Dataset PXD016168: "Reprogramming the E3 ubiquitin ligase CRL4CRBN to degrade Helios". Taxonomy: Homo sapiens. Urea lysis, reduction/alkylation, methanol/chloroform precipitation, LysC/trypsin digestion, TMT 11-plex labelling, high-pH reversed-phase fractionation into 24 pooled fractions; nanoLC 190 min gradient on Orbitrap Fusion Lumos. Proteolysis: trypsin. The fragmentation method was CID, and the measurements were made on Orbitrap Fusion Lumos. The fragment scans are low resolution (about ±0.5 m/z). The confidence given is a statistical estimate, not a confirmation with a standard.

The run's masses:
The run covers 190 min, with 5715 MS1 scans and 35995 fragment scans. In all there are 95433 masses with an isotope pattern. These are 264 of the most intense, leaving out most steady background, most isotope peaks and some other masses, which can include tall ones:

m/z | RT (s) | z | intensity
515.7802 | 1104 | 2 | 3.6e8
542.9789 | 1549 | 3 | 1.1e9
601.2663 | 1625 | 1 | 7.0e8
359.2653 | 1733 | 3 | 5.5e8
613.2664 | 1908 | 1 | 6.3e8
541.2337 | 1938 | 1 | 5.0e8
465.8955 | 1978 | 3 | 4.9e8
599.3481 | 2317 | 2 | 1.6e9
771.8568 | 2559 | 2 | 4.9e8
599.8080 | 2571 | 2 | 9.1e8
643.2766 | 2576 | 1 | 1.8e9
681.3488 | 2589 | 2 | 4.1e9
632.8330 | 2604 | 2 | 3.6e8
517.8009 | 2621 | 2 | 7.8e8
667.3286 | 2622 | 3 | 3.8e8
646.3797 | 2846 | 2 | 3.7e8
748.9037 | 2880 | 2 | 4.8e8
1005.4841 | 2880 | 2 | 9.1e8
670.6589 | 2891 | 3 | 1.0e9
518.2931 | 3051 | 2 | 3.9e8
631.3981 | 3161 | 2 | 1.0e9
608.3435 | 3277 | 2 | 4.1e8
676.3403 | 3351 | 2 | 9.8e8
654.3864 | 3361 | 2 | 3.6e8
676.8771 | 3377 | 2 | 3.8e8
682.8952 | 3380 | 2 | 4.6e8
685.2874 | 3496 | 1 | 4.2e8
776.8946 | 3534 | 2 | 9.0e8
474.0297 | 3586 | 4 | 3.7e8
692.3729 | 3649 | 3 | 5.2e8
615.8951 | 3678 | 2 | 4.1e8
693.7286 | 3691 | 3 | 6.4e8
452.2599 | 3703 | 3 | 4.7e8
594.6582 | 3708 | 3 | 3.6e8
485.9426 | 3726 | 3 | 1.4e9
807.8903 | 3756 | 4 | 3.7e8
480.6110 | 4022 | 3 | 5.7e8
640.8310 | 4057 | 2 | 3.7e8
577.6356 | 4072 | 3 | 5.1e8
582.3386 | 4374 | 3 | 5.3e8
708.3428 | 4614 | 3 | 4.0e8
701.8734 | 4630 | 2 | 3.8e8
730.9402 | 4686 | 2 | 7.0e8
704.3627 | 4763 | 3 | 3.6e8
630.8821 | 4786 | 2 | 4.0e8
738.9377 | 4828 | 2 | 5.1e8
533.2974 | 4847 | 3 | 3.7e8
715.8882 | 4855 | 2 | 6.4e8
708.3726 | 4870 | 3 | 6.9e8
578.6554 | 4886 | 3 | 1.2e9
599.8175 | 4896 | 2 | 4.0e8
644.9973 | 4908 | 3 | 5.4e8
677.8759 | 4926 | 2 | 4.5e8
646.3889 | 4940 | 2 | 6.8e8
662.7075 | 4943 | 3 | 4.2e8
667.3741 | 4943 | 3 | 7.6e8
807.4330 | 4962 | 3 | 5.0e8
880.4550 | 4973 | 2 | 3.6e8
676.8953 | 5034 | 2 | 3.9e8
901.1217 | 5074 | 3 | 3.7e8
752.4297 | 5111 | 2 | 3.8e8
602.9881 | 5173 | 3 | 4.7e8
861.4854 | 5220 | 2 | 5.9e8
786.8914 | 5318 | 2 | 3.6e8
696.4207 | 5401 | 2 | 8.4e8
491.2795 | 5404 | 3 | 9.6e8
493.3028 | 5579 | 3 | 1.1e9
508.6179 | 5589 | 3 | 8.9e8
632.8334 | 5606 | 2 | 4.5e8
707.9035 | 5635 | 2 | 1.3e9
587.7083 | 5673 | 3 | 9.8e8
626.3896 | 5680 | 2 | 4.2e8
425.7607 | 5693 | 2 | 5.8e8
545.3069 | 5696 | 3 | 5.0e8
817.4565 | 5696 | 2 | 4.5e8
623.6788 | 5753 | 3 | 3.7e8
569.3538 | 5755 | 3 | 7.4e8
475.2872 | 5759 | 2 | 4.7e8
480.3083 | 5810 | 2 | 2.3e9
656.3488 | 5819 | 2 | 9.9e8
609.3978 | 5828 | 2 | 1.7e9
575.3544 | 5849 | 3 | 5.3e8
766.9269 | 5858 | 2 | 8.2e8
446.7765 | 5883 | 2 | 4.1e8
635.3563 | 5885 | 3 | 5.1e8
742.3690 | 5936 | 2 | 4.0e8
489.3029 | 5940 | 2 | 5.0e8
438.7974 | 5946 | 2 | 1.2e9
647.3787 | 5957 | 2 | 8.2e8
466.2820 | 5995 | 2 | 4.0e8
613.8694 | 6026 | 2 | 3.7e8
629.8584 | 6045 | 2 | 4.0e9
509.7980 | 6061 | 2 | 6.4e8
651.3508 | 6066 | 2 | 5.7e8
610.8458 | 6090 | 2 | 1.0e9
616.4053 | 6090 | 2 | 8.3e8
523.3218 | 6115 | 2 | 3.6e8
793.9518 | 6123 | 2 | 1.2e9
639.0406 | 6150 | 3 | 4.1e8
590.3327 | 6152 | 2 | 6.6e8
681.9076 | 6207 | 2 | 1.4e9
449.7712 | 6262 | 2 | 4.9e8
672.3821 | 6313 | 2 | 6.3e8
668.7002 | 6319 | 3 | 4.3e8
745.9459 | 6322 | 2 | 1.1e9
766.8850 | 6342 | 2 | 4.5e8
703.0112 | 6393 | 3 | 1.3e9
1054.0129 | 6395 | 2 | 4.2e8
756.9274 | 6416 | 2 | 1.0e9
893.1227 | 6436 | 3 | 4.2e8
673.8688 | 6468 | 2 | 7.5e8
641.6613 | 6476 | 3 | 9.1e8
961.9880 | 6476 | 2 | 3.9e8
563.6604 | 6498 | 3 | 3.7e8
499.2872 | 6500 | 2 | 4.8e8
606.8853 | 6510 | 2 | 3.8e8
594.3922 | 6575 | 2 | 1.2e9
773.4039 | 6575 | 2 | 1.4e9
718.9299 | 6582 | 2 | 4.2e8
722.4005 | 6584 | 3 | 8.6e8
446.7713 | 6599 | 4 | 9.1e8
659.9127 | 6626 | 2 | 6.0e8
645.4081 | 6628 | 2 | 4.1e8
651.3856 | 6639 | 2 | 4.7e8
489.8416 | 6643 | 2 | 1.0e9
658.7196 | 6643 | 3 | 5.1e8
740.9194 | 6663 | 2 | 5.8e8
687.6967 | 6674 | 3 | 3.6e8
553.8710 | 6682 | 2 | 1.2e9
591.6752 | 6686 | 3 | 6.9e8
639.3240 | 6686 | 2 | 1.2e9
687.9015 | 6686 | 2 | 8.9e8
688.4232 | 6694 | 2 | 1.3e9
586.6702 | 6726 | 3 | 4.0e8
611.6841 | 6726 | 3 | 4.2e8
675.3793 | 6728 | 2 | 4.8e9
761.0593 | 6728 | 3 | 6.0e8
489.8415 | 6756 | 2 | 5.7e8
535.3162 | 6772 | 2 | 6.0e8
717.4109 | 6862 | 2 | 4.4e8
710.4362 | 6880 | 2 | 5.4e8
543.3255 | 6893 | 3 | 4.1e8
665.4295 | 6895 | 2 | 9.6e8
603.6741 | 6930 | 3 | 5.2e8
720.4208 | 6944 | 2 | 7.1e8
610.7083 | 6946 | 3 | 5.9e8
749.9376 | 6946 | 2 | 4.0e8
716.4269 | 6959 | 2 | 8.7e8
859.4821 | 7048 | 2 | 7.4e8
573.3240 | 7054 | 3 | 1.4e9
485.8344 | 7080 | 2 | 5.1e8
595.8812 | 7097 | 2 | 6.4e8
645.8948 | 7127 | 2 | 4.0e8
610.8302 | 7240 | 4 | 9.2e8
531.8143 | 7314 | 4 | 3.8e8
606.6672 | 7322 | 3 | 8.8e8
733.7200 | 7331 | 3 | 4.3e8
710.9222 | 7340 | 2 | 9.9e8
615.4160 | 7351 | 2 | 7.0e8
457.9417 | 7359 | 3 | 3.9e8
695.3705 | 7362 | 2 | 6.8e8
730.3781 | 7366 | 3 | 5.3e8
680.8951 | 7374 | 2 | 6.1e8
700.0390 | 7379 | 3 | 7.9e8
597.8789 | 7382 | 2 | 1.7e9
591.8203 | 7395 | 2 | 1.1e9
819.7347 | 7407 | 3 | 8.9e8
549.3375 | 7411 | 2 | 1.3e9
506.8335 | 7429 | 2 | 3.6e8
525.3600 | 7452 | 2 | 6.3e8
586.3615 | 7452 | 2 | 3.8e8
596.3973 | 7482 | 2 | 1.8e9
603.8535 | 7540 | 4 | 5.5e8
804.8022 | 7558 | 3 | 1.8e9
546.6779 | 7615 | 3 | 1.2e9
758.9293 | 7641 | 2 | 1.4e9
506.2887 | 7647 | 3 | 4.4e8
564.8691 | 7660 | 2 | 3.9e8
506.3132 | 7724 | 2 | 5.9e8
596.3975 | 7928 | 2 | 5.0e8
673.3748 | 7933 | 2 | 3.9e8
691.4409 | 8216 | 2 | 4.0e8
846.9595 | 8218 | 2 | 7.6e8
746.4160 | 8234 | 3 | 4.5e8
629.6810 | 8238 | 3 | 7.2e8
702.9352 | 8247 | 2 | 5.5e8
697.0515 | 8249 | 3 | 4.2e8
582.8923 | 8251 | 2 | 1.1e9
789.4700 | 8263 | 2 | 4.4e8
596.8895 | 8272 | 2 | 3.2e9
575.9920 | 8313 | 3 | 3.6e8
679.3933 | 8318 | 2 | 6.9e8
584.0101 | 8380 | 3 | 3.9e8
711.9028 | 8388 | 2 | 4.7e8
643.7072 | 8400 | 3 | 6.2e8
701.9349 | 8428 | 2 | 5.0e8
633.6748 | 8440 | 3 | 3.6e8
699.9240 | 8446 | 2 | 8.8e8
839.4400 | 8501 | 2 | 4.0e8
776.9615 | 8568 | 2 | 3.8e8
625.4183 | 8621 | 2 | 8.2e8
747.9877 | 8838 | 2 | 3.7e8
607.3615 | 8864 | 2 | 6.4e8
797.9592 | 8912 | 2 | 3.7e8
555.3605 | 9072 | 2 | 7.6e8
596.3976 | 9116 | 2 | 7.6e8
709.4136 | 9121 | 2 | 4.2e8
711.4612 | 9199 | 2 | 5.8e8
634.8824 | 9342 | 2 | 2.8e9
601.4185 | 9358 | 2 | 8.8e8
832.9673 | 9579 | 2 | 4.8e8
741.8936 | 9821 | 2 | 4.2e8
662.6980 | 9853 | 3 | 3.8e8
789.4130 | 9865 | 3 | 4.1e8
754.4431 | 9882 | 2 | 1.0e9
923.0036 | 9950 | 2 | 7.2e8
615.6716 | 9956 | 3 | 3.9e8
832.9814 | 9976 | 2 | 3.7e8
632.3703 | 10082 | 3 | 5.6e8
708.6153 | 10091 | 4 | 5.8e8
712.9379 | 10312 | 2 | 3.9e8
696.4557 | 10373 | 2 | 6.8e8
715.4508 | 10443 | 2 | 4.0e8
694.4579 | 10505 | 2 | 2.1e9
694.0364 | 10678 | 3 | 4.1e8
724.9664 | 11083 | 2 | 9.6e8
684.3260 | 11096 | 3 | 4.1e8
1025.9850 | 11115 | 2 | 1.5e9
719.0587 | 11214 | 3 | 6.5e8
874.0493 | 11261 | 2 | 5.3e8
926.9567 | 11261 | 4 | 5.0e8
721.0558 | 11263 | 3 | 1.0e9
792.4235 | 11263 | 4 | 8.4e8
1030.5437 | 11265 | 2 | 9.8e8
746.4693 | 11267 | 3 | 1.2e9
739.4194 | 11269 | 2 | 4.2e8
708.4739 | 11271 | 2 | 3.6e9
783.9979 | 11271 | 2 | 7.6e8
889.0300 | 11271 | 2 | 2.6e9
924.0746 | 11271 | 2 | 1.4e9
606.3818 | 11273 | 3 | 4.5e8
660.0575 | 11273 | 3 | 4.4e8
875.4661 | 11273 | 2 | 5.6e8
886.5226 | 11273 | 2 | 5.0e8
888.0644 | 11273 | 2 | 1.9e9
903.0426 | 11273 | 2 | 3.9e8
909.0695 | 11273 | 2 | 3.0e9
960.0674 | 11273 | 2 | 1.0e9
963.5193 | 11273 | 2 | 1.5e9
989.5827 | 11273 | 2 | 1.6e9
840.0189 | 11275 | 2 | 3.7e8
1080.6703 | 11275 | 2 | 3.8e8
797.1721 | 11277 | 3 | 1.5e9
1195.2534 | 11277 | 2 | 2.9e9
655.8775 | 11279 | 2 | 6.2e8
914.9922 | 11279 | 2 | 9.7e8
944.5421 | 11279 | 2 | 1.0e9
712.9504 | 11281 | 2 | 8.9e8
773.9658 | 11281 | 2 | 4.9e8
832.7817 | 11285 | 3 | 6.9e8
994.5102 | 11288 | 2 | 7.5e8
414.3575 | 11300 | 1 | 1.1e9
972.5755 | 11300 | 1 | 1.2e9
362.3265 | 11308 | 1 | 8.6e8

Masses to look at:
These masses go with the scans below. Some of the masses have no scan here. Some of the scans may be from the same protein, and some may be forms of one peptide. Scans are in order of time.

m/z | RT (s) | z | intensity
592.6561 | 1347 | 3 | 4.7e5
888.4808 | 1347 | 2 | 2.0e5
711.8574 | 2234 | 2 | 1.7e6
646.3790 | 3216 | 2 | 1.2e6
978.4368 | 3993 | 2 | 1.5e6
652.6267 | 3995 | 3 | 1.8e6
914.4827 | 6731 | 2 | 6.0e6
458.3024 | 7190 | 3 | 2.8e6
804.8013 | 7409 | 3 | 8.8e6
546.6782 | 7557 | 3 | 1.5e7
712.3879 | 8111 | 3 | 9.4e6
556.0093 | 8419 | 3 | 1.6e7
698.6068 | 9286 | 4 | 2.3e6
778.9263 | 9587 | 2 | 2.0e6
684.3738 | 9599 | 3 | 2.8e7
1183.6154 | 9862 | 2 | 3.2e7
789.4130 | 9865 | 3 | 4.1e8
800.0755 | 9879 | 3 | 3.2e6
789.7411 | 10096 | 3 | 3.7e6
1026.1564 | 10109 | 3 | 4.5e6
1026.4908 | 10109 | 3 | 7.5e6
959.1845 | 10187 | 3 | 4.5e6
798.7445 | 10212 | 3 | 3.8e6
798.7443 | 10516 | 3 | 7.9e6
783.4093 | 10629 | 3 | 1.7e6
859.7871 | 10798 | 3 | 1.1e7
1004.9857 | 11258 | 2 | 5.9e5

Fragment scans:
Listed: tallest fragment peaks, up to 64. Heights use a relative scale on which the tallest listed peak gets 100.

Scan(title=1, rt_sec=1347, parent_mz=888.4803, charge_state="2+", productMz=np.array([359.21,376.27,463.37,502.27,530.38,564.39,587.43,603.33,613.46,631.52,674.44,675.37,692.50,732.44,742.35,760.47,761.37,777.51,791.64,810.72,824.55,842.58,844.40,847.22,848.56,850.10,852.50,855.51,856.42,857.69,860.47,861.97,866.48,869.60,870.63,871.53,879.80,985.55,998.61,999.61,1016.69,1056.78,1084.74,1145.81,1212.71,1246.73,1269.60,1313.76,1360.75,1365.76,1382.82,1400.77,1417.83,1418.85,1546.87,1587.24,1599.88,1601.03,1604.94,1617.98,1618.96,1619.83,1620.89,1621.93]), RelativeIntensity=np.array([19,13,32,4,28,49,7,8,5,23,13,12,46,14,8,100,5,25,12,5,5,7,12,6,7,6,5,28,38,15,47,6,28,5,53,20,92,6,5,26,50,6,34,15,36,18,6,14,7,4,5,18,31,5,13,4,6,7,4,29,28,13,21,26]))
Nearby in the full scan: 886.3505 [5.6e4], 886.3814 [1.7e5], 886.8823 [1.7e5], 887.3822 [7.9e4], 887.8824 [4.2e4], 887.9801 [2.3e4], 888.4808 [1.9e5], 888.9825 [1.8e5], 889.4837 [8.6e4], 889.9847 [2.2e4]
Peptide: (+229.16)-EGNTEQPVQTSK(+229.16) (0.98)
Ion assignments:
  359.21 b1
  376.27 y1
  463.37 y2
  502.27 a3
  530.38 b3
  564.39 y3
  603.33 a4
  613.46 b4-H2O
  631.52 b4
  674.44 y4-H2O
  692.50 y4
  732.44 a5
  742.35 b5-H2O
  760.47 b5
  761.37 b5 M+1
  791.64 y5
  879.80 precursor-H2O^2
  985.55 b7
  998.61 y7-H2O
  999.61 y7-NH3
  1016.69 y7
  1084.74 b8
  1145.81 y8
  1212.71 b9
  1246.73 y9
  1313.76 b10
  1360.75 y10
  1382.82 b11-H2O
  1400.77 b11
  1417.83 y11
  1418.85 y11 M+1

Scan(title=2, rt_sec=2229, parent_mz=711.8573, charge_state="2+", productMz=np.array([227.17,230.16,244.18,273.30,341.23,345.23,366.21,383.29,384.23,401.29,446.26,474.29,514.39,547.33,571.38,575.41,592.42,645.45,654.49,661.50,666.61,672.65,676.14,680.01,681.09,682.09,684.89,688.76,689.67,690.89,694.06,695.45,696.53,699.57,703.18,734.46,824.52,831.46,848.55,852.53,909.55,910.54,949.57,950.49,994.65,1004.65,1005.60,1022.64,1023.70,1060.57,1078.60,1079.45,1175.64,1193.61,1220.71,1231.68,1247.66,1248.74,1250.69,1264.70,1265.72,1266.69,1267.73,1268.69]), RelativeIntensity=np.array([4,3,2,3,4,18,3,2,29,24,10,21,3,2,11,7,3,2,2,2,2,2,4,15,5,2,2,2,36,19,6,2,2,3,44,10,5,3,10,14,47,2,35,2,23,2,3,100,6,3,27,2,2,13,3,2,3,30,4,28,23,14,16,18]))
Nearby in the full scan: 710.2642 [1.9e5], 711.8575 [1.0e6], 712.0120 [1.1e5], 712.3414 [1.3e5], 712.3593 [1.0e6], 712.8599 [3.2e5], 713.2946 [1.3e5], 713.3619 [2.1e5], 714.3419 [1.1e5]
Peptide: (+229.16)-DETNYGIPQ(+0.98)R (0.98)
Ion assignments:
  345.23 b1
  383.29 y3-H2O
  384.23 y3-NH3
  401.29 y3
  446.26 a2
  474.29 b2
  514.39 y4
  547.33 a3
  571.38 y5
  575.41 b3
  661.50 a4
  703.18 precursor-H2O^2
  734.46 y6
  824.52 a5
  831.46 y7-NH3
  848.55 y7
  852.53 b5
  909.55 b6
  910.54 b6 M+1
  949.57 y8
  950.49 y8 M+1
  994.65 a7
  1004.65 b7-H2O
  1005.60 b7-NH3
  1022.64 b7
  1023.70 b7 M+1
  1060.57 y9-H2O
  1078.60 y9
  1079.45 y9 M+1
  1220.71 a9
  1231.68 b9-NH3
  1248.74 b9

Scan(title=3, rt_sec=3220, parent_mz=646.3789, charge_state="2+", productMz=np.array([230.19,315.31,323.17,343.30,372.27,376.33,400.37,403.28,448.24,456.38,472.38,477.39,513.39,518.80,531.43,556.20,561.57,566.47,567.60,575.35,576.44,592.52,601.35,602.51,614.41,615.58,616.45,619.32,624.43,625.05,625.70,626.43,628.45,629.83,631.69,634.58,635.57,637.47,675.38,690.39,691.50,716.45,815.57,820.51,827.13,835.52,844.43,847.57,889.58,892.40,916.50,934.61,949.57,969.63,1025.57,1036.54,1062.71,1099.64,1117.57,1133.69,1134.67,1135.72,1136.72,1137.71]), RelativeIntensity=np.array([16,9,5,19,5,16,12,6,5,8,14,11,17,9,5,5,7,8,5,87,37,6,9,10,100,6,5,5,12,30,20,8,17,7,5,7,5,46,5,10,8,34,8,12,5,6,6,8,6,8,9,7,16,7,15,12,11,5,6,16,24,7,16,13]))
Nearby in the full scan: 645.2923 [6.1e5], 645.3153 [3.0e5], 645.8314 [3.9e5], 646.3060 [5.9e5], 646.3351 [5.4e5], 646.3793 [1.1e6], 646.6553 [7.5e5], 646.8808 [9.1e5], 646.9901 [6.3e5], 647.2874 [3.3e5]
Peptide: (+229.16)-LEEDVTK(+229.16) (0.99)
Ion assignments:
  315.31 a1
  343.30 b1
  376.33 y1
  472.38 b2
  477.39 y2
  601.35 b3
  637.47 precursor-H2O^2
  691.50 y4
  716.45 b4
  815.57 b5
  820.51 y5
  916.50 b6
  949.57 y6

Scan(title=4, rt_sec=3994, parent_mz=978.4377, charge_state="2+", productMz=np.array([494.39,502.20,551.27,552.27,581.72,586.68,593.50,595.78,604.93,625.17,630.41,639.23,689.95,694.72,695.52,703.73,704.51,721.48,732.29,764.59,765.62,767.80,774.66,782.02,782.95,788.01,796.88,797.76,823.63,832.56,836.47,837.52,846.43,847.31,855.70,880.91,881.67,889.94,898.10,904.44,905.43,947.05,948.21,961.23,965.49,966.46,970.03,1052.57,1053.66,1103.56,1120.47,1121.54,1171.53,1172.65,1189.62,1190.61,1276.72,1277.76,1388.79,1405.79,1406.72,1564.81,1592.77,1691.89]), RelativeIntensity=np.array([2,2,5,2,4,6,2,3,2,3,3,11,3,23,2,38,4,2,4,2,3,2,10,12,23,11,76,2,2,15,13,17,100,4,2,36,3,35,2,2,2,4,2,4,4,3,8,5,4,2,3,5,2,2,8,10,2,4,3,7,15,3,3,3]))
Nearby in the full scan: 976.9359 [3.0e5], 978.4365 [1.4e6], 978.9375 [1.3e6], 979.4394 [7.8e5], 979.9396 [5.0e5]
Peptide: (+229.16)-YTVQDESHSEWVSC(+57.02) (0.99)
Ion assignments:
  494.39 b2
  551.27 y4
  552.27 y4 M+1
  639.23 b9^2
  703.73 b10^2
  721.48 b4
  836.47 b5
  904.44 y7
  965.49 b6
  966.46 b6 M+1
  1052.57 b7
  1053.66 b7 M+1
  1120.47 y9
  1172.65 b8-NH3
  1189.62 b8
  1276.72 b9
  1388.79 b10-NH3
  1405.79 b10

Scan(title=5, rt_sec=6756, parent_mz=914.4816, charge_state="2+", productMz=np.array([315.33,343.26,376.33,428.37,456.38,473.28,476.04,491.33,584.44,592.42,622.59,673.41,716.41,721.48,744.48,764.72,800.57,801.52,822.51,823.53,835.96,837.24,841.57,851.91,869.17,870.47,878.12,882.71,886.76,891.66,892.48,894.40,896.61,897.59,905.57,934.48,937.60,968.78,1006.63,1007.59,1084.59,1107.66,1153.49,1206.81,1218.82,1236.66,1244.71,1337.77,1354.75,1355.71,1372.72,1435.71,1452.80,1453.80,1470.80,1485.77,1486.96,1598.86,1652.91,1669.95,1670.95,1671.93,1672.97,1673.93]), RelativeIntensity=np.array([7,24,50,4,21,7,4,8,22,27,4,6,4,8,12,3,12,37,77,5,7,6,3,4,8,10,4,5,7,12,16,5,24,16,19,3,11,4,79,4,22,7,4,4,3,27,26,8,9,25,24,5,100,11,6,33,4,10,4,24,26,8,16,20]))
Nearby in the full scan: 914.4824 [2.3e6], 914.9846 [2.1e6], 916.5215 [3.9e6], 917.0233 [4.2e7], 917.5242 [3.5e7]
Peptide: (+229.16)-LIQC(+57.02)FDTETDK(+229.16) (0.99)
Ion assignments:
  315.33 a1
  343.26 b1
  376.33 y1
  428.37 a2
  456.38 b2
  473.28 y2-H2O
  491.33 y2
  584.44 b3
  592.42 y3
  716.41 a4
  721.48 y4
  744.48 b4
  822.51 y5
  823.53 y5 M+1
  891.66 b5
  905.57 precursor-H2O^2
  937.60 y6
  1006.63 b6
  1007.59 b6 M+1
  1084.59 y7
  1107.66 b7
  1236.66 b8
  1244.71 y8
  1337.77 b9
  1354.75 y9-H2O
  1355.71 y9-NH3
  1372.72 y9
  1435.71 b10-NH3
  1452.80 b10
  1453.80 b10 M+1
  1485.77 y10
  1486.96 y10 M+1

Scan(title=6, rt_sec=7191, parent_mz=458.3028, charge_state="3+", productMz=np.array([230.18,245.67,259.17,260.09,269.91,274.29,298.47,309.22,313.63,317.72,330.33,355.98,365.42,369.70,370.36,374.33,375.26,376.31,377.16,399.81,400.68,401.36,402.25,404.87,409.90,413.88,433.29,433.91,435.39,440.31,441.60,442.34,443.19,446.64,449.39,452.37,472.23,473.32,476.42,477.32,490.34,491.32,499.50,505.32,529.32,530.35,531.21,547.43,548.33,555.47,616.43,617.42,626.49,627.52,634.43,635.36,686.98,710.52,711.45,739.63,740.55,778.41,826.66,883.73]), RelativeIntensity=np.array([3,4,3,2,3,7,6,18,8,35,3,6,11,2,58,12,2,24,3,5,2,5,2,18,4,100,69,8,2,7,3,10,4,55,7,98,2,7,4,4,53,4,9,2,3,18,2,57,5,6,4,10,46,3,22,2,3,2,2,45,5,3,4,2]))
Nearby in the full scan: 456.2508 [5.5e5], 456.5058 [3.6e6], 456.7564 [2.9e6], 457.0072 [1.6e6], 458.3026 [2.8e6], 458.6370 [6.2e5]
Peptide: (+229.16)-IVIALSGNK(+229.16) (0.99)
Ion assignments:
  245.67 y2^2
  313.63 b4^2
  317.72 y4^2
  365.42 y5-H2O^2
  370.36 b5^2
  374.33 y5^2
  376.31 y1
  377.16 y1 M+1
  404.87 b6-H2O^2
  409.90 y6^2
  413.88 b6^2
  433.29 b7-H2O^2
  442.34 b2 or b7^2
  452.37 precursor-H2O^3
  473.32 y2-NH3
  490.34 y2
  491.32 y2 M+1
  499.50 b8^2
  529.32 y3-H2O
  530.35 y3-NH3
  531.21 y3-NH3 M+1
  547.43 y3
  548.33 y3 M+1
  555.47 b3
  616.43 y4-H2O
  617.42 y4-NH3
  626.49 b4
  627.52 b4 M+1
  634.43 y4
  635.36 y4 M+1
  739.63 b5
  740.55 b5 M+1
  826.66 b6

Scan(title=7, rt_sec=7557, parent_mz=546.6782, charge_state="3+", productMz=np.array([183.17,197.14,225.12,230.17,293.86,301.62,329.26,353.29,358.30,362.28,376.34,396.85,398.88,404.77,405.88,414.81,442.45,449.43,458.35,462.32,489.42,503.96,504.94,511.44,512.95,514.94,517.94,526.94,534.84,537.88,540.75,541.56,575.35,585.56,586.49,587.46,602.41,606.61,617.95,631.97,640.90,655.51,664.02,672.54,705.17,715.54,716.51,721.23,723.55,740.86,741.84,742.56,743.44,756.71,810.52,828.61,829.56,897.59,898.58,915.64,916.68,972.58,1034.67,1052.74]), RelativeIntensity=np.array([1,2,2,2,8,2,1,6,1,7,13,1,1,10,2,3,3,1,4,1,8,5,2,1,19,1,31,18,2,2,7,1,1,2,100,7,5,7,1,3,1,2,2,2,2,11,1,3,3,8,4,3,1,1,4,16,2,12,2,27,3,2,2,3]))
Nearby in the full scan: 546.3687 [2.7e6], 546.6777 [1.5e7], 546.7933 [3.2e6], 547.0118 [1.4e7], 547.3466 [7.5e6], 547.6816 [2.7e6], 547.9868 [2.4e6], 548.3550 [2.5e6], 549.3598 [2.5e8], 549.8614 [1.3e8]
Peptide: (+229.16)-VIC(+57.02)ILSHPIK(+229.16) (0.99)
Ion assignments:
  293.86 y3^2
  362.28 y4^2
  376.34 y1
  414.81 b5^2
  442.45 b2
  458.35 b6^2
  489.42 y2
  517.94 b7-H2O^2
  526.94 b7^2
  540.75 precursor-H2O^3
  586.49 y3
  587.46 y3 M+1
  602.41 b3
  631.97 b9^2
  715.54 b4
  716.51 b4 M+1
  723.55 y4
  828.61 b5
  829.56 b5 M+1
  897.59 b6-H2O
  898.58 b6-H2O M+1
  915.64 b6
  916.68 b6 M+1
  1052.74 b7

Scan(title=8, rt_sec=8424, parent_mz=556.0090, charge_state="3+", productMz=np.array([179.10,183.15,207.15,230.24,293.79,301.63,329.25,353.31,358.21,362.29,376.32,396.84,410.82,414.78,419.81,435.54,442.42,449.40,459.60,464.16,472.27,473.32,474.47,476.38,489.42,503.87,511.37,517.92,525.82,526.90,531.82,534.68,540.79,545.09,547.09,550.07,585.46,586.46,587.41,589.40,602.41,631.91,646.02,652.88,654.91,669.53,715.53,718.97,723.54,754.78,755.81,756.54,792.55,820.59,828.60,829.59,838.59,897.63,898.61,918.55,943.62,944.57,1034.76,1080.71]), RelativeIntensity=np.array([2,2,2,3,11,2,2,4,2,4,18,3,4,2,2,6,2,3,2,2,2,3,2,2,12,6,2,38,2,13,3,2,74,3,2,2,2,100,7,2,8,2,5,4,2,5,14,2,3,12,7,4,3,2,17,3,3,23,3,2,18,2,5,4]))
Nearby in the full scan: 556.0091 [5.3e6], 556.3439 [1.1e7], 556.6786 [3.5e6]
Against scan 7, this peptide measures about 27.99 Da heavier. Recurring here: that scan's b5, b5^2, y1, y2, y3, y3^2, y4 and y4^2. Moved by the same mass, divided by the ion's charge: scan 7's b6 to 943.62, b7 to 1080.71, b7^2 to 540.79, b9^2 to 646.02.
Peptide: (+229.16)-VIC(+57.02)ILS(+27.99)HPIK(+229.16) (0.90)
Ion assignments:
  293.79 y3^2
  329.25 b1
  362.29 y4^2
  376.32 y1
  410.82 y5-H2O^2
  414.78 b5^2
  442.42 b2
  489.42 y2
  540.79 b7^2
  586.46 y3
  587.41 y3 M+1
  602.41 b3
  646.02 b9^2
  669.53 y9^2
  715.53 b4
  723.54 y4
  820.59 y5-H2O
  828.60 b5
  829.59 b5 M+1
  838.59 y5
  943.62 b6
  944.57 b6 M+1
  1080.71 b7

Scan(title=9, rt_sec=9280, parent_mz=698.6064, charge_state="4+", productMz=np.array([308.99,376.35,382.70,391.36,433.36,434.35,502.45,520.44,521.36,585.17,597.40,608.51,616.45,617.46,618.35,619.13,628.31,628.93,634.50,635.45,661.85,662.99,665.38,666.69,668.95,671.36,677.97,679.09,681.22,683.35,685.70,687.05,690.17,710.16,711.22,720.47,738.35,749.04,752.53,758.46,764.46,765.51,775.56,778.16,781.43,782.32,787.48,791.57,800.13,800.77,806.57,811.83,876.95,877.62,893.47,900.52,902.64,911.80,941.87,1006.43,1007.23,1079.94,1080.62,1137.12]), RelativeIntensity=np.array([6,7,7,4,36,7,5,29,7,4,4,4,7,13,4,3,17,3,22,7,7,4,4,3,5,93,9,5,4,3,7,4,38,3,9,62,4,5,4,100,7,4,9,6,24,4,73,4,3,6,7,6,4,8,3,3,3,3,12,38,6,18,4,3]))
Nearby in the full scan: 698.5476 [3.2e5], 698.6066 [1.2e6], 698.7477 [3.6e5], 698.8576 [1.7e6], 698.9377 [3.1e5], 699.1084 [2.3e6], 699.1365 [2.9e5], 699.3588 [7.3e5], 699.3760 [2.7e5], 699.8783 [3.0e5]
Peptide: (+229.16)-SLWQNIAHHGTFMEEFNSGK(+229.16) (0.99)
Ion assignments:
  376.35 y1
  433.36 y2
  434.35 y2 M+1
  520.44 y3
  521.36 y3 M+1
  617.46 y4-NH3
  618.35 y4-NH3 M+1
  628.31 b14^3
  634.50 y4
  635.45 y4 M+1
  671.36 b15^3
  758.46 b17^3
  764.46 y5-NH3
  765.51 y5-NH3 M+1
  781.43 y5
  782.32 y5 M+1
  787.48 b18^3
  941.87 b14^2
  1006.43 b15^2

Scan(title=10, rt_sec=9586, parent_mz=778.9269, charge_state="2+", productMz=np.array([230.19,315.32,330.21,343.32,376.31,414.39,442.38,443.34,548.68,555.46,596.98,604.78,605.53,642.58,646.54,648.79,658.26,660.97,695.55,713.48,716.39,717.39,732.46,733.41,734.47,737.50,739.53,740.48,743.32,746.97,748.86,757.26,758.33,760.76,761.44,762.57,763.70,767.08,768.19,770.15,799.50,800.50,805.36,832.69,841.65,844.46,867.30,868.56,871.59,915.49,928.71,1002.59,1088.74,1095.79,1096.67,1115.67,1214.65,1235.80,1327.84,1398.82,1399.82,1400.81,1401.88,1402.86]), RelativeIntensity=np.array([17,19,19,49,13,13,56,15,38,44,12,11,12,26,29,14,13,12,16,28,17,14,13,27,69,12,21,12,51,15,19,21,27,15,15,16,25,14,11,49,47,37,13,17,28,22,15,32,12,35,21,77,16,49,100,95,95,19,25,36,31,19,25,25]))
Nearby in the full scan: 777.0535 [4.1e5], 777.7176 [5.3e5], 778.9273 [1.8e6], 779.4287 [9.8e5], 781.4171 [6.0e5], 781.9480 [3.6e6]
Peptide: (+229.16)-LVLSAQSC(+57.02)FFR (0.99)
Ion assignments:
  315.32 a1
  343.32 b1
  414.39 a2
  442.38 b2
  443.34 b2 M+1
  555.46 b3
  642.58 b4
  695.55 b5-H2O
  713.48 b5
  716.39 y5
  770.15 precursor-H2O^2
  841.65 b6
  844.46 y6
  915.49 y7
  928.71 b7
  1002.59 y8
  1088.74 b8
  1115.67 y9
  1214.65 y10
  1235.80 b9

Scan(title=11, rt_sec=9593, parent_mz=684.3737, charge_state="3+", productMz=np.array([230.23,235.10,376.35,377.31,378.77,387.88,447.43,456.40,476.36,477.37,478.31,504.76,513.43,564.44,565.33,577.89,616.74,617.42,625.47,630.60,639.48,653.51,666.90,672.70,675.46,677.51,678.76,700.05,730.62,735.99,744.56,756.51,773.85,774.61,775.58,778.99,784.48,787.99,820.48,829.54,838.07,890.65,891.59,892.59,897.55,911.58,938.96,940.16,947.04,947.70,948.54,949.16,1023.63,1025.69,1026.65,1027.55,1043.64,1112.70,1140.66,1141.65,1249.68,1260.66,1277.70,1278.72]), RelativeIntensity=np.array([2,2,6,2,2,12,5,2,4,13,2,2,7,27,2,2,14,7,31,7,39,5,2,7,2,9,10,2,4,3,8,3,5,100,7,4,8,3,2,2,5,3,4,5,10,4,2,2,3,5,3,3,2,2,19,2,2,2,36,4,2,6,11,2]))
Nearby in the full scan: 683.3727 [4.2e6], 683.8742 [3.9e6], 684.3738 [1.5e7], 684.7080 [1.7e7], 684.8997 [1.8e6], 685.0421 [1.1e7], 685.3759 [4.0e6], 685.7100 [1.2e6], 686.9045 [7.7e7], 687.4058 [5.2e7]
Peptide: (+229.16)-FFEMIENHPLSTK(+229.16) (0.99)
Ion assignments:
  376.35 y1
  387.88 y5^2
  447.43 y6-H2O^2
  456.40 y6^2
  477.37 y2
  478.31 y2 M+1
  513.43 y7^2
  564.44 y3
  565.33 y3 M+1
  625.47 a3
  639.48 b8^2
  653.51 b3
  677.51 y4
  700.05 y10^2
  744.56 b10^2
  774.61 y5
  775.58 y5 M+1
  778.99 b11-H2O^2
  784.48 b4
  787.99 b11^2
  838.07 y12^2
  897.55 b5
  911.58 y6
  1025.69 y7
  1026.65 b6
  1027.55 b6 M+1
  1140.66 b7
  1141.65 b7 M+1
  1260.66 b8-NH3
  1277.70 b8
  1278.72 b8 M+1

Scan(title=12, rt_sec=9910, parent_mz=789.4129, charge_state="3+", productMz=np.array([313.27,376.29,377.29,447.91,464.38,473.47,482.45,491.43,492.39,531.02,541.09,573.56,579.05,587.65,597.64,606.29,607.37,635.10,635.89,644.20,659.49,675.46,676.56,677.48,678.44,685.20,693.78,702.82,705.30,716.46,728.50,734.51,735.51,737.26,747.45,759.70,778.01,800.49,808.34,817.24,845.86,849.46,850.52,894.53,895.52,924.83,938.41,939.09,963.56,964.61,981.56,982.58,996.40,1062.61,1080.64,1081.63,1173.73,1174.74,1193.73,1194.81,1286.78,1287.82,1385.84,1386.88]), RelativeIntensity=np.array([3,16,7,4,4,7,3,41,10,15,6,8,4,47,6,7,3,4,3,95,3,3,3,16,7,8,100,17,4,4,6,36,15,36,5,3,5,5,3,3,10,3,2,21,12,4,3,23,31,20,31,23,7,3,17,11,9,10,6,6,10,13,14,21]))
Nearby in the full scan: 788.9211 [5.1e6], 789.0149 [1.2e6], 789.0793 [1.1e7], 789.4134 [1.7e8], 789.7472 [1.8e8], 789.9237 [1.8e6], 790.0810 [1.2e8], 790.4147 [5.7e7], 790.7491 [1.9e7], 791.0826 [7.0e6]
Peptide: (+229.16)-FSPNSSNPIIVSC(+57.02)GWDK(+229.16) (0.99)
Ion assignments:
  376.29 y1
  447.91 y5^2
  464.38 b2
  473.47 y2-H2O
  491.43 y2
  492.39 y2 M+1
  531.02 b8^2
  587.65 b9^2
  597.64 y8^2
  635.10 b10-H2O^2
  644.20 b10^2
  659.49 y3-H2O
  675.46 b4
  677.48 y3
  678.44 y3 M+1
  693.78 b11^2
  702.82 y10^2
  716.46 y4-H2O
  734.51 y4
  735.51 y4 M+1
  737.26 b12^2
  759.70 y11^2
  817.24 b13^2
  845.86 b14^2
  849.46 b6
  850.52 b6 M+1
  894.53 y5
  895.52 y5 M+1
  963.56 b7
  964.61 b7 M+1
  981.56 y6
  982.58 y6 M+1
  1062.61 y7-H2O
  1080.64 y7
  1081.63 y7 M+1
  1173.73 b9
  1193.73 y8
  1286.78 b10
  1385.84 b11

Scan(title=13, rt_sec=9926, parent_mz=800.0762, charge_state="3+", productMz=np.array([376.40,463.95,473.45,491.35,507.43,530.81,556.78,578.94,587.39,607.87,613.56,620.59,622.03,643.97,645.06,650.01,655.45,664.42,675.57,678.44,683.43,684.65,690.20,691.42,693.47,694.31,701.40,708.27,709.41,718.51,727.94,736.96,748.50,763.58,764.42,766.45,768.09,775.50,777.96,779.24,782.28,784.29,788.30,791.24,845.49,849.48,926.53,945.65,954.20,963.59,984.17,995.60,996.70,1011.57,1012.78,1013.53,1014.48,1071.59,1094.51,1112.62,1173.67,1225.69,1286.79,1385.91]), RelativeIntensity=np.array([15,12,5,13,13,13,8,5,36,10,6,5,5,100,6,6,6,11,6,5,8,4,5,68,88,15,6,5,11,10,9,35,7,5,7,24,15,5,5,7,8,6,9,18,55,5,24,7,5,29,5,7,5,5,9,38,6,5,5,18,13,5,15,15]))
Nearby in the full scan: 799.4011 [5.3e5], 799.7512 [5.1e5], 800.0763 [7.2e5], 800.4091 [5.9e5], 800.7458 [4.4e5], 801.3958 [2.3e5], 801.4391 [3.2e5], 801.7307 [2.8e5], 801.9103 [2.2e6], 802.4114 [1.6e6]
Against scan 12, this peptide measures about 31.99 Da heavier. Shared peaks include that scan's b10, b10^2, b11, b11^2, b12^2, b14^2, y1 and y2. Shifted by that mass, divided by the ion's charge: that scan's y3 to 709.41, y4 to 766.45, y5 to 926.53, y5^2 to 463.95, y6 to 1013.53.
Peptide: (+229.16)-FSPNSSNPIIVSC(+57.02)GW(+31.99)DK(+229.16) (0.90)
Ion assignments:
  376.40 y1
  463.95 y5^2
  473.45 y2-H2O
  491.35 y2
  507.43 y6^2
  530.81 b8^2
  587.39 b9^2
  613.56 y8^2
  643.97 b10^2
  675.57 b4
  691.42 y3-H2O
  693.47 b11^2
  709.41 y3
  718.51 y10^2
  727.94 b12-H2O^2
  736.96 b12^2
  748.50 y4-H2O
  766.45 y4
  775.50 y11^2
  845.49 b14^2
  849.48 b6
  926.53 y5
  963.59 b7
  995.60 y6-H2O
  996.70 y6-H2O M+1
  1011.57 y16^2
  1013.53 y6
  1014.48 y6 M+1
  1094.51 y7-H2O
  1112.62 y7
  1173.67 b9
  1225.69 y8
  1286.79 b10
  1385.91 b11

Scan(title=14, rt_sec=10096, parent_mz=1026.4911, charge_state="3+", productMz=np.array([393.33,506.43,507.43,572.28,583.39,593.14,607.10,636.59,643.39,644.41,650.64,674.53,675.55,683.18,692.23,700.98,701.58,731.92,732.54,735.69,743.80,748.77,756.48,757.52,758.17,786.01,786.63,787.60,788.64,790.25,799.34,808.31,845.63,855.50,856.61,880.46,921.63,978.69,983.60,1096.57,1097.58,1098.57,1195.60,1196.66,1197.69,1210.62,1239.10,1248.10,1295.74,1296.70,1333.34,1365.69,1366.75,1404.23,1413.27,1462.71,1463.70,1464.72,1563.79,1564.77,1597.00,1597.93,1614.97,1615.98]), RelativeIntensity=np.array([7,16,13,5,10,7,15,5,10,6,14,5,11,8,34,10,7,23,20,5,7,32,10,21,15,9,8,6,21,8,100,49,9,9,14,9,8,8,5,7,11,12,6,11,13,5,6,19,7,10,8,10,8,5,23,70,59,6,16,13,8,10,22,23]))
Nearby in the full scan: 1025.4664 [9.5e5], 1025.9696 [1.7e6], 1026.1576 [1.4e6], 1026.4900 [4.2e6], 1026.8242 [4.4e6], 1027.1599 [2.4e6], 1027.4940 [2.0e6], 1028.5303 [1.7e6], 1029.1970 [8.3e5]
Peptide: (+229.16)-LSC(+57.02)LFAGPHSTLTPPC(+57.02)SPPEDGLC(+57.02)PH at M+1 (0.90)
Ion assignments:
  572.28 b3-H2O
  583.39 y5
  607.10 b9^2
  650.64 b10^2
  675.55 a4
  700.98 b11^2
  731.92 y13^2
  757.52 b12^2
  799.34 b13-H2O^2
  808.31 b13^2
  856.61 b14^2
  880.46 y16-H2O^2
  921.63 b6
  978.69 b7
  1248.10 b21^2
  1365.69 y12
  1366.75 y12 M+1
  1462.71 y13
  1463.70 y13 M+1
  1563.79 y14
  1564.77 y14 M+1
  1597.00 b13-H2O
  1597.93 b13-H2O M+1
  1614.97 b13
  1615.98 b13 M+1

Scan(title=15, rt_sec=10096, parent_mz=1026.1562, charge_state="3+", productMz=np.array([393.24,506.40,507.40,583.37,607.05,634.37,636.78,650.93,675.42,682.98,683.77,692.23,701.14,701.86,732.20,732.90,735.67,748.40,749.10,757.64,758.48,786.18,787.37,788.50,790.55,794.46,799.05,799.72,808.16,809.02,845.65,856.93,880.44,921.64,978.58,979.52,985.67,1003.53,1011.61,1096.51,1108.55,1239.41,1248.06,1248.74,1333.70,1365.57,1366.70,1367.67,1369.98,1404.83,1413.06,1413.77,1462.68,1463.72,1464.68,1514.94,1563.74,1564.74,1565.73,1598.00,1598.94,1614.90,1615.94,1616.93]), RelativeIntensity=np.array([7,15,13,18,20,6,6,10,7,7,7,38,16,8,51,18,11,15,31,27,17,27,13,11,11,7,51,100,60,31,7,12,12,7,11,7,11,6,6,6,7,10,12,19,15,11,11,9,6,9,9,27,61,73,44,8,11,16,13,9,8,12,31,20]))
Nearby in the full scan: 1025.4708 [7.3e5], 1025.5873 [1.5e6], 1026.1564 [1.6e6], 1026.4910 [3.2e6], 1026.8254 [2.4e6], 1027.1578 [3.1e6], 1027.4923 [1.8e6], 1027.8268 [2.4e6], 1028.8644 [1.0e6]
Peptide: (+229.16)-LSC(+57.02)LFAGPHSTLTPPC(+57.02)SPPEDGLC(+57.02)PH (0.90)
Ion assignments:
  583.37 y5
  607.05 b9^2
  675.42 a4
  701.14 b11^2
  732.20 y13^2
  757.64 b12^2
  799.05 b13-H2O^2
  808.16 b13^2
  856.93 b14^2
  880.44 y16-H2O^2
  921.64 b6
  978.58 b7
  979.52 b7 M+1
  1003.53 y9-H2O
  1108.55 y10
  1248.06 b21^2
  1365.57 y12
  1366.70 y12 M+1
  1413.06 b24^2
  1462.68 y13
  1563.74 y14
  1614.90 b13

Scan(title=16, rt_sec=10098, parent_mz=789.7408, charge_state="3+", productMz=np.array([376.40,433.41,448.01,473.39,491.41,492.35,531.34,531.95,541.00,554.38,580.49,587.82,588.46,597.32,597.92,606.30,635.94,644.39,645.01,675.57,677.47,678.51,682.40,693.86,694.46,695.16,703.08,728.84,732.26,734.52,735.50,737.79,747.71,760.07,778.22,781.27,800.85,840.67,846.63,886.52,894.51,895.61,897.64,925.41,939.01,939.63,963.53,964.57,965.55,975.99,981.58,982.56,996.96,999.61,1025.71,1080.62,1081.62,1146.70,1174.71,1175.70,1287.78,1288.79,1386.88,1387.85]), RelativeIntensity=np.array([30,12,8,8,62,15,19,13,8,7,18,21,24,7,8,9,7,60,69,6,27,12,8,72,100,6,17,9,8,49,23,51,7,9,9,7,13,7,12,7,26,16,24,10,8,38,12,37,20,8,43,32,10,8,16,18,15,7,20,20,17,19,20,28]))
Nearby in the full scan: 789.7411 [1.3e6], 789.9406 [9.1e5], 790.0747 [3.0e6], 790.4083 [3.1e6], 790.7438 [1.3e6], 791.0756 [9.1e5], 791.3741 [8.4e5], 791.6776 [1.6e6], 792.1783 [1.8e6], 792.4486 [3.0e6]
Against scan 12, the neutral mass is about 0.98 Da heavier. Recurring here: that scan's y3, y4, y5, y5^2, y6, y7, y8^2 and y11^2.
Peptide: (+229.16)-FSPNSSN(+0.98)PIIVSC(+57.02)GWDK(+229.16) (0.85); or (+229.16)-FSPN(+0.98)SSNPIIVSC(+57.02)GWDK(+229.16) (0.10)
The doubt is over which residue is modified.
Ion assignments for the first candidate:
  376.40 y1
  448.01 y5^2
  473.39 y2-H2O
  491.41 y2
  492.35 y2 M+1
  531.34 b8^2
  541.00 y7^2
  587.82 b9^2
  597.32 y8^2
  644.39 b10^2
  675.57 b4
  677.47 y3
  678.51 y3 M+1
  693.86 b11^2
  734.52 y4
  735.50 y4 M+1
  737.79 b12^2
  760.07 y11^2
  894.51 y5
  895.61 y5 M+1
  939.01 b15^2
  963.53 y6-H2O
  964.57 b7
  965.55 b7 M+1
  981.58 y6
  982.56 y6 M+1
  1080.62 y7
  1081.62 y7 M+1
  1146.70 a9
  1174.71 b9
  1175.70 y8-H2O
  1287.78 b10
  1288.79 y9-H2O
  1386.88 b11

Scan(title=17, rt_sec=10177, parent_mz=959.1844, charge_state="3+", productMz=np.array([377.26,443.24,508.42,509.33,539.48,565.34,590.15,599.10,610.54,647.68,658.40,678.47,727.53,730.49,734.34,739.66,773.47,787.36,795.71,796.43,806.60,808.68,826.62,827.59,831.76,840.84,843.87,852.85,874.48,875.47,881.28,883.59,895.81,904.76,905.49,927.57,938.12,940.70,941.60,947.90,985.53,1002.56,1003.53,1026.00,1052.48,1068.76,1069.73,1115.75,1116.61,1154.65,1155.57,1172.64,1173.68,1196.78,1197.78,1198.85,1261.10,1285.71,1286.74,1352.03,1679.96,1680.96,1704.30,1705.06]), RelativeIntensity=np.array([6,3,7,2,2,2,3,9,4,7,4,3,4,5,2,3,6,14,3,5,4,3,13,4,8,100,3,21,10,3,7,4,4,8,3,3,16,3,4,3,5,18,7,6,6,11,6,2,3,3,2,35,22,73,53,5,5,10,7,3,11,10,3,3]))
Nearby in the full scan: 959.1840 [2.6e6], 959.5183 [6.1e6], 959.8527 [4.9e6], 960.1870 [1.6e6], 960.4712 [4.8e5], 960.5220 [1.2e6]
Peptide: (+229.16)-PVLSTVGGQQPPSLIGIQTDSQSSLH (0.99)
Ion assignments:
  443.24 y4
  539.48 b3
  599.10 b10^2
  658.40 y6
  727.53 b5
  730.49 b13-H2O^2
  739.66 b13^2
  773.47 y7
  787.36 b14-H2O^2
  808.68 b6-H2O
  826.62 b6
  827.59 b6 M+1
  840.84 y16^2
  852.85 b15^2
  874.48 y8
  875.47 y8 M+1
  881.28 b16^2
  883.59 b7
  904.76 y17^2
  940.70 b8
  985.53 y9-NH3
  1002.56 y9
  1003.53 y9 M+1
  1068.76 b9
  1069.73 b9 M+1
  1115.75 y10
  1116.61 y22-H2O^2
  1154.65 y11-H2O
  1172.64 y11
  1173.68 y11 M+1
  1196.78 b10
  1197.78 b10 M+1
  1285.71 y12
  1286.74 y12 M+1
  1679.96 y16
  1680.96 y16 M+1

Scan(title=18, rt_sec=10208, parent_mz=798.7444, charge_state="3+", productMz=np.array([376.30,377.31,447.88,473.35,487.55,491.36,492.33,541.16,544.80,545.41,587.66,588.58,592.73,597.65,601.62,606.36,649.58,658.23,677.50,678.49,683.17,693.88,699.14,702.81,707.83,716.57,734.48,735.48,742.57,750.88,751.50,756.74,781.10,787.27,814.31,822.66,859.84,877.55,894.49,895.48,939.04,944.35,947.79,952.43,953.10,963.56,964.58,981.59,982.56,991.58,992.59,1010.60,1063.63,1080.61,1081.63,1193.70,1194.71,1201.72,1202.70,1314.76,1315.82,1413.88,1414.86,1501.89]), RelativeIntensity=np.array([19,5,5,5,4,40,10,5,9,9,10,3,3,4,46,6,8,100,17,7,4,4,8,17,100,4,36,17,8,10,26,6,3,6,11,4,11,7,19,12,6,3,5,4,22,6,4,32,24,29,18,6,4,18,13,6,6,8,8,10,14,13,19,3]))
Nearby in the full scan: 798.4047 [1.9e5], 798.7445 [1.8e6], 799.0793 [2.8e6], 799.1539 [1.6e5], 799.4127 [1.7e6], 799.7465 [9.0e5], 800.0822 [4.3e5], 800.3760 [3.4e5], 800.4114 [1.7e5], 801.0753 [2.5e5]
Peptide: (+229.16)-FS(+27.99)PNSSNPIIVSC(+57.02)GWDK(+229.16) (0.40); or (+229.16)-FSPNS(+27.99)SNPIIVSC(+57.02)GWDK(+229.16) (0.25); or (+229.16)-FSPNSS(+27.99)NPIIVSC(+57.02)GWDK(+229.16) (0.25)
The doubt is over which residue is modified.
Ion assignments for the first candidate:
  376.30 y1
  377.31 b1
  447.88 y5^2
  473.35 y2-H2O
  491.36 y2
  544.80 b8^2
  597.65 y8^2
  601.62 b9^2
  658.23 b10^2
  677.50 y3
  678.49 y3 M+1
  702.81 y10^2
  707.83 b11^2
  734.48 y4
  735.48 y4 M+1
  859.84 b14^2
  894.49 y5
  895.48 y5 M+1
  981.59 y6
  982.56 y6 M+1
  991.58 b7
  992.59 b7 M+1
  1063.63 y7-NH3
  1080.61 y7
  1081.63 y7 M+1
  1193.70 y8
  1201.72 b9
  1314.76 b10
  1413.88 b11

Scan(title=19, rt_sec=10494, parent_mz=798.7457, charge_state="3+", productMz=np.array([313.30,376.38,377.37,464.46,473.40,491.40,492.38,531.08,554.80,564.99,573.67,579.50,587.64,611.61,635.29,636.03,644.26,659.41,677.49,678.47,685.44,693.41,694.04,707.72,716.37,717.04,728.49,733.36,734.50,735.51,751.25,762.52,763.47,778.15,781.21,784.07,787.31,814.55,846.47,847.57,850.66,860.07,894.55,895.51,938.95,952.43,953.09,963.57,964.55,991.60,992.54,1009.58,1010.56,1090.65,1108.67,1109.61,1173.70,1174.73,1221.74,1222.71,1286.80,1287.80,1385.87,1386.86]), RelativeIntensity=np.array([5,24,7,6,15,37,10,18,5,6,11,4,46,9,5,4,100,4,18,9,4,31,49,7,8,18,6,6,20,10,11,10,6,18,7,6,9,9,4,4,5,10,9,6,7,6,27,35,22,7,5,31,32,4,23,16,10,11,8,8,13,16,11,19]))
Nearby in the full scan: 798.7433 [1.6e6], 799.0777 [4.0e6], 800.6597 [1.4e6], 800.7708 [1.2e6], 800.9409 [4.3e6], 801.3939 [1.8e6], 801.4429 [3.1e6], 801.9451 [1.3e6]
Relative to scan 12, the neutral mass is about 28.00 Da heavier. The peaks in common include that scan's b10^2, b11, b11^2, y1, y2, y3, y4 and y5. Shifted by that mass, divided by the ion's charge: that scan's b12^2 to 751.25, y6 to 1009.58, y7 to 1108.67, y8 to 1221.74, y8^2 to 611.61.
Peptide: (+229.16)-FSPNSSNPIIVS(+27.99)C(+57.02)GWDK(+229.16) (0.90)
Ion assignments:
  376.38 y1
  377.37 b1
  464.46 b2
  473.40 y2-H2O
  491.40 y2
  492.38 y2 M+1
  531.08 b8^2
  554.80 y7^2
  587.64 b9^2
  611.61 y8^2
  644.26 b10^2
  677.49 y3
  678.47 y3 M+1
  693.41 b11^2
  734.50 y4
  735.51 y4 M+1
  751.25 b12^2
  762.52 b5
  763.47 b5 M+1
  850.66 b14-H2O^2
  894.55 y5
  895.51 y5 M+1
  963.57 b7
  964.55 b7 M+1
  991.60 y6-H2O
  1009.58 y6
  1090.65 y7-H2O
  1108.67 y7
  1109.61 y7 M+1
  1173.70 b9
  1221.74 y8
  1222.71 y8 M+1
  1286.80 b10
  1385.87 b11

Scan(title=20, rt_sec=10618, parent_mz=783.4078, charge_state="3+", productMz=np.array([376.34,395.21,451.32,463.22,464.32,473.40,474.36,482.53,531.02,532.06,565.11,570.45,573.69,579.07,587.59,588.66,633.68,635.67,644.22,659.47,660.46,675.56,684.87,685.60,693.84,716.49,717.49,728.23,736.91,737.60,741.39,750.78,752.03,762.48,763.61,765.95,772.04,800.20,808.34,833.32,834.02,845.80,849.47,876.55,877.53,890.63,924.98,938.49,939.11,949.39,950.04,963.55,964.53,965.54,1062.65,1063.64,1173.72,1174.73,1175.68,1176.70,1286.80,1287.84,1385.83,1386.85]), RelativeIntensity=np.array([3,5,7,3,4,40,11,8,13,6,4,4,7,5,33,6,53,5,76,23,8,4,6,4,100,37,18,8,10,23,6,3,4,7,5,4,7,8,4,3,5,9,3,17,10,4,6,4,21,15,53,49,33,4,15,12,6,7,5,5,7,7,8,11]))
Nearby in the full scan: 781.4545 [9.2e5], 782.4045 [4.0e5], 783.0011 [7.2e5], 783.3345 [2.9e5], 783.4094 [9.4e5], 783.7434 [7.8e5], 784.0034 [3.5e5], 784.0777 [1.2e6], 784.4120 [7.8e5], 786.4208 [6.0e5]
Relative to scan 12, the neutral mass is about 18.02 Da lighter. Shared peaks include that scan's b8^2, b9, b9^2, b10, b10^2, b12^2, b14^2 and y1. Shifted by that mass: scan 12's y2 to 473.40, y3 to 659.47, y4 to 716.49, y5 to 876.55, y7 to 1062.65.
Peptide: (+229.16)-FSPNSSNPIIVSC(+57.02)GWD(-18.01)K(+229.16) (0.90)
Ion assignments:
  376.34 y1
  464.32 b2
  473.40 y2
  474.36 y2 M+1
  531.02 b8^2
  587.59 b9^2
  644.22 b10^2
  659.47 y3
  660.46 y3 M+1
  675.56 b4
  693.84 y10^2 or b11^2
  716.49 y4
  717.49 y4 M+1
  736.91 b12^2
  762.48 b5
  845.80 b14^2
  849.47 b6
  876.55 y5
  877.53 y5 M+1
  963.55 y6 or b7
  1062.65 y7
  1063.64 y7 M+1
  1173.72 b9
  1286.80 b10

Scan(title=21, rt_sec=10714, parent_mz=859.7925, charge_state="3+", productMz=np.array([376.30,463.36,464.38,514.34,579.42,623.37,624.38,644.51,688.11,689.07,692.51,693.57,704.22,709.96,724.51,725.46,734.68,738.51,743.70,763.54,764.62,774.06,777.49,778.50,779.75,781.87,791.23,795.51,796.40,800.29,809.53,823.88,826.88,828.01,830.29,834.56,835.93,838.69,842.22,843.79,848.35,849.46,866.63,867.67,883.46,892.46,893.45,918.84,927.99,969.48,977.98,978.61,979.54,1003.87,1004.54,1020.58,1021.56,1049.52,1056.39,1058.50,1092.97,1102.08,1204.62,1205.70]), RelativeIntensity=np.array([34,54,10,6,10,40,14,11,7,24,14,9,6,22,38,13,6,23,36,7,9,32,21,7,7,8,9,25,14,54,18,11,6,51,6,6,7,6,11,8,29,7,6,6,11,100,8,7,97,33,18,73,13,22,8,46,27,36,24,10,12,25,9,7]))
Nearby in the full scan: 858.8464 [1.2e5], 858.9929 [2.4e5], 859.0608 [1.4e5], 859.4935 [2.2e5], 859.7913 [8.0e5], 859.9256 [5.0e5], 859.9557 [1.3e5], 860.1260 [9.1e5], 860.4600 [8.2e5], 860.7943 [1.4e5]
Peptide: (+229.16)-TSGSQDSQPSPLALLAATC(+57.02)SK(+229.16) (0.99)
Ion assignments:
  376.30 y1
  463.36 y2
  464.38 y2 M+1
  623.37 y3
  624.38 y3 M+1
  724.51 y4
  725.46 y4 M+1
  743.70 b13^2
  777.49 y5-H2O or a6
  795.51 y5
  796.40 y5 M+1
  800.29 b14^2
  834.56 y14-H2O^2
  843.79 y14^2
  866.63 y6
  892.46 b7
  893.45 b7 M+1
  927.99 b17^2
  977.98 b18^2
  1020.58 b8
  1021.56 b8 M+1
  1058.50 b19^2
  1204.62 b10
  1205.70 b10 M+1

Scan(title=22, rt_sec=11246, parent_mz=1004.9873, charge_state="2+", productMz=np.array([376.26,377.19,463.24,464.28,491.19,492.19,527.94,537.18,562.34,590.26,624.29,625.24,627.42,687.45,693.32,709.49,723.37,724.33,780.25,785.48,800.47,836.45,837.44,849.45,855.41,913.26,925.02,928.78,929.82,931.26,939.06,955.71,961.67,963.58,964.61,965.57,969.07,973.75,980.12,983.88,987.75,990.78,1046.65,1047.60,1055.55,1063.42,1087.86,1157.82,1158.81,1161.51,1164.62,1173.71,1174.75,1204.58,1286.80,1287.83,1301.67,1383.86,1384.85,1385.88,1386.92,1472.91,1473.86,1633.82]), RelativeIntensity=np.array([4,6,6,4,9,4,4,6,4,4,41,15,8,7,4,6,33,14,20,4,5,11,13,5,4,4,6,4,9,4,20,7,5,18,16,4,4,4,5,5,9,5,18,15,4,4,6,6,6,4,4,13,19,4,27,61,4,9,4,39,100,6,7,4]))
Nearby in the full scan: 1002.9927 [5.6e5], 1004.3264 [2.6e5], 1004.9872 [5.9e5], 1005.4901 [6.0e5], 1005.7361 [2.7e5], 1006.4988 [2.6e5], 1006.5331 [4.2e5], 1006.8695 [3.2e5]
Compared with scan 12, the neutral mass is about 357.26 Da lighter. The peaks in common include that scan's b6, b7, b9, b10 and b11. Moved by the same mass: scan 12's y4 to 377.19 (y3 here), y5 to 537.18 (y4 here), y6 to 624.29 (y5 here), y7 to 723.37 (y6 here), y8 to 836.45 (y7 here).
Peptide: (+229.16)-FSPNSSNPIIVSC(+57.02)GWD (0.99)
Ion assignments:
  377.19 y3
  537.18 y4
  624.29 y5
  625.24 y5 M+1
  723.37 y6
  724.33 y6 M+1
  836.45 y7
  849.45 b6
  963.58 b7
  1046.65 y9
  1173.71 b9
  1286.80 b10
  1385.88 b11
  1472.91 b12

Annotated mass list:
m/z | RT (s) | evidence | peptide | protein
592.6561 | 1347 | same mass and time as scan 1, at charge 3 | (+229.16)-EGNTEQPVQTSK(+229.16) | RCOR3
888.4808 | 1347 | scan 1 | (+229.16)-EGNTEQPVQTSK(+229.16) | RCOR3
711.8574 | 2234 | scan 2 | (+229.16)-DETNYGIPQ(+0.98)R | RACK1
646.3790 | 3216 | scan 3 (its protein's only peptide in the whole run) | (+229.16)-LEEDVTK(+229.16) | NAPEPLD (rests on one peptide)
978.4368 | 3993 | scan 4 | (+229.16)-YTVQDESHSEWVSC(+57.02) | RACK1
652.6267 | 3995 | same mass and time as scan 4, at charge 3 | (+229.16)-YTVQDESHSEWVSC(+57.02) | RACK1
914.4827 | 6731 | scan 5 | (+229.16)-LIQC(+57.02)FDTETDK(+229.16) | KBTBD4
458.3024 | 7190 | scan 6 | (+229.16)-IVIALSGNK(+229.16) | RAB5A
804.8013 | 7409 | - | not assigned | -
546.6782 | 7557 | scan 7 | (+229.16)-VIC(+57.02)ILSHPIK(+229.16) | GDI2
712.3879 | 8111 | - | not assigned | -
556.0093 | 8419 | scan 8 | (+229.16)-VIC(+57.02)ILS(+27.99)HPIK(+229.16) | GDI2
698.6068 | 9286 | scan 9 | (+229.16)-SLWQNIAHHGTFMEEFNSGK(+229.16) | UBE4B
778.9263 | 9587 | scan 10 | (+229.16)-LVLSAQSC(+57.02)FFR | KBTBD4
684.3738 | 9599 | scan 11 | (+229.16)-FFEMIENHPLSTK(+229.16) | UBE4B
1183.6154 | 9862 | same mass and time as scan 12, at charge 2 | (+229.16)-FSPNSSNPIIVSC(+57.02)GWDK(+229.16) | RACK1
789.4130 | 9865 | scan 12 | (+229.16)-FSPNSSNPIIVSC(+57.02)GWDK(+229.16) | RACK1
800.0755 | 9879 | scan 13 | (+229.16)-FSPNSSNPIIVSC(+57.02)GW(+31.99)DK(+229.16) | RACK1
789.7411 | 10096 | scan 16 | (+229.16)-FSPNSSN(+0.98)PIIVSC(+57.02)GWDK(+229.16) (site uncertain) | RACK1
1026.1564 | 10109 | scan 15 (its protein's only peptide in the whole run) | (+229.16)-LSC(+57.02)LFAGPHSTLTPPC(+57.02)SPPEDGLC(+57.02)PH | SNX8 (rests on one peptide)
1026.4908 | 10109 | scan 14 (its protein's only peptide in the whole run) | (+229.16)-LSC(+57.02)LFAGPHSTLTPPC(+57.02)SPPEDGLC(+57.02)PH at M+1 | SNX8 (rests on one peptide)
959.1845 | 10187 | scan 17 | (+229.16)-PVLSTVGGQQPPSLIGIQTDSQSSLH | RCOR3
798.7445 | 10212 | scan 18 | (+229.16)-FS(+27.99)PNSSNPIIVSC(+57.02)GWDK(+229.16) (site uncertain) | RACK1
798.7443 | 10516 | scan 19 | (+229.16)-FSPNSSNPIIVS(+27.99)C(+57.02)GWDK(+229.16) | RACK1
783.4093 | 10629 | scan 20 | (+229.16)-FSPNSSNPIIVSC(+57.02)GWD(-18.01)K(+229.16) | RACK1
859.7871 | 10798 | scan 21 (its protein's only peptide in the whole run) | (+229.16)-TSGSQDSQPSPLALLAATC(+57.02)SK(+229.16) | SP4 (rests on one peptide)
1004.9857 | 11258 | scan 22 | (+229.16)-FSPNSSNPIIVSC(+57.02)GWD | RACK1

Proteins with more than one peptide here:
- Scans 1 and 17: 2 peptides of REST corepressor 3 (RCOR3, Q9P2K3). These scans cover residues 182-193 and 470-495 of its 495 residues.
- Scans 2, 4, 12, 13, 16, 18, 19, 20 and 22: 4 peptides of Small ribosomal subunit protein RACK1 (RACK1, P63244). These scans cover residues 48-57, 140-153 and 156-172 of its 317 residues.
- Scans 5 and 10: 2 peptides of Kelch repeat and BTB domain-containing protein 4 (KBTBD4, Q9NVX7). These scans cover residues 77-87 and 415-425 of its 534 residues.
- Scans 9 and 11: 2 peptides of Ubiquitin conjugation factor E4 B (UBE4B, O95155). These scans cover residues 952-964 and 1002-1021 of its 1302 residues.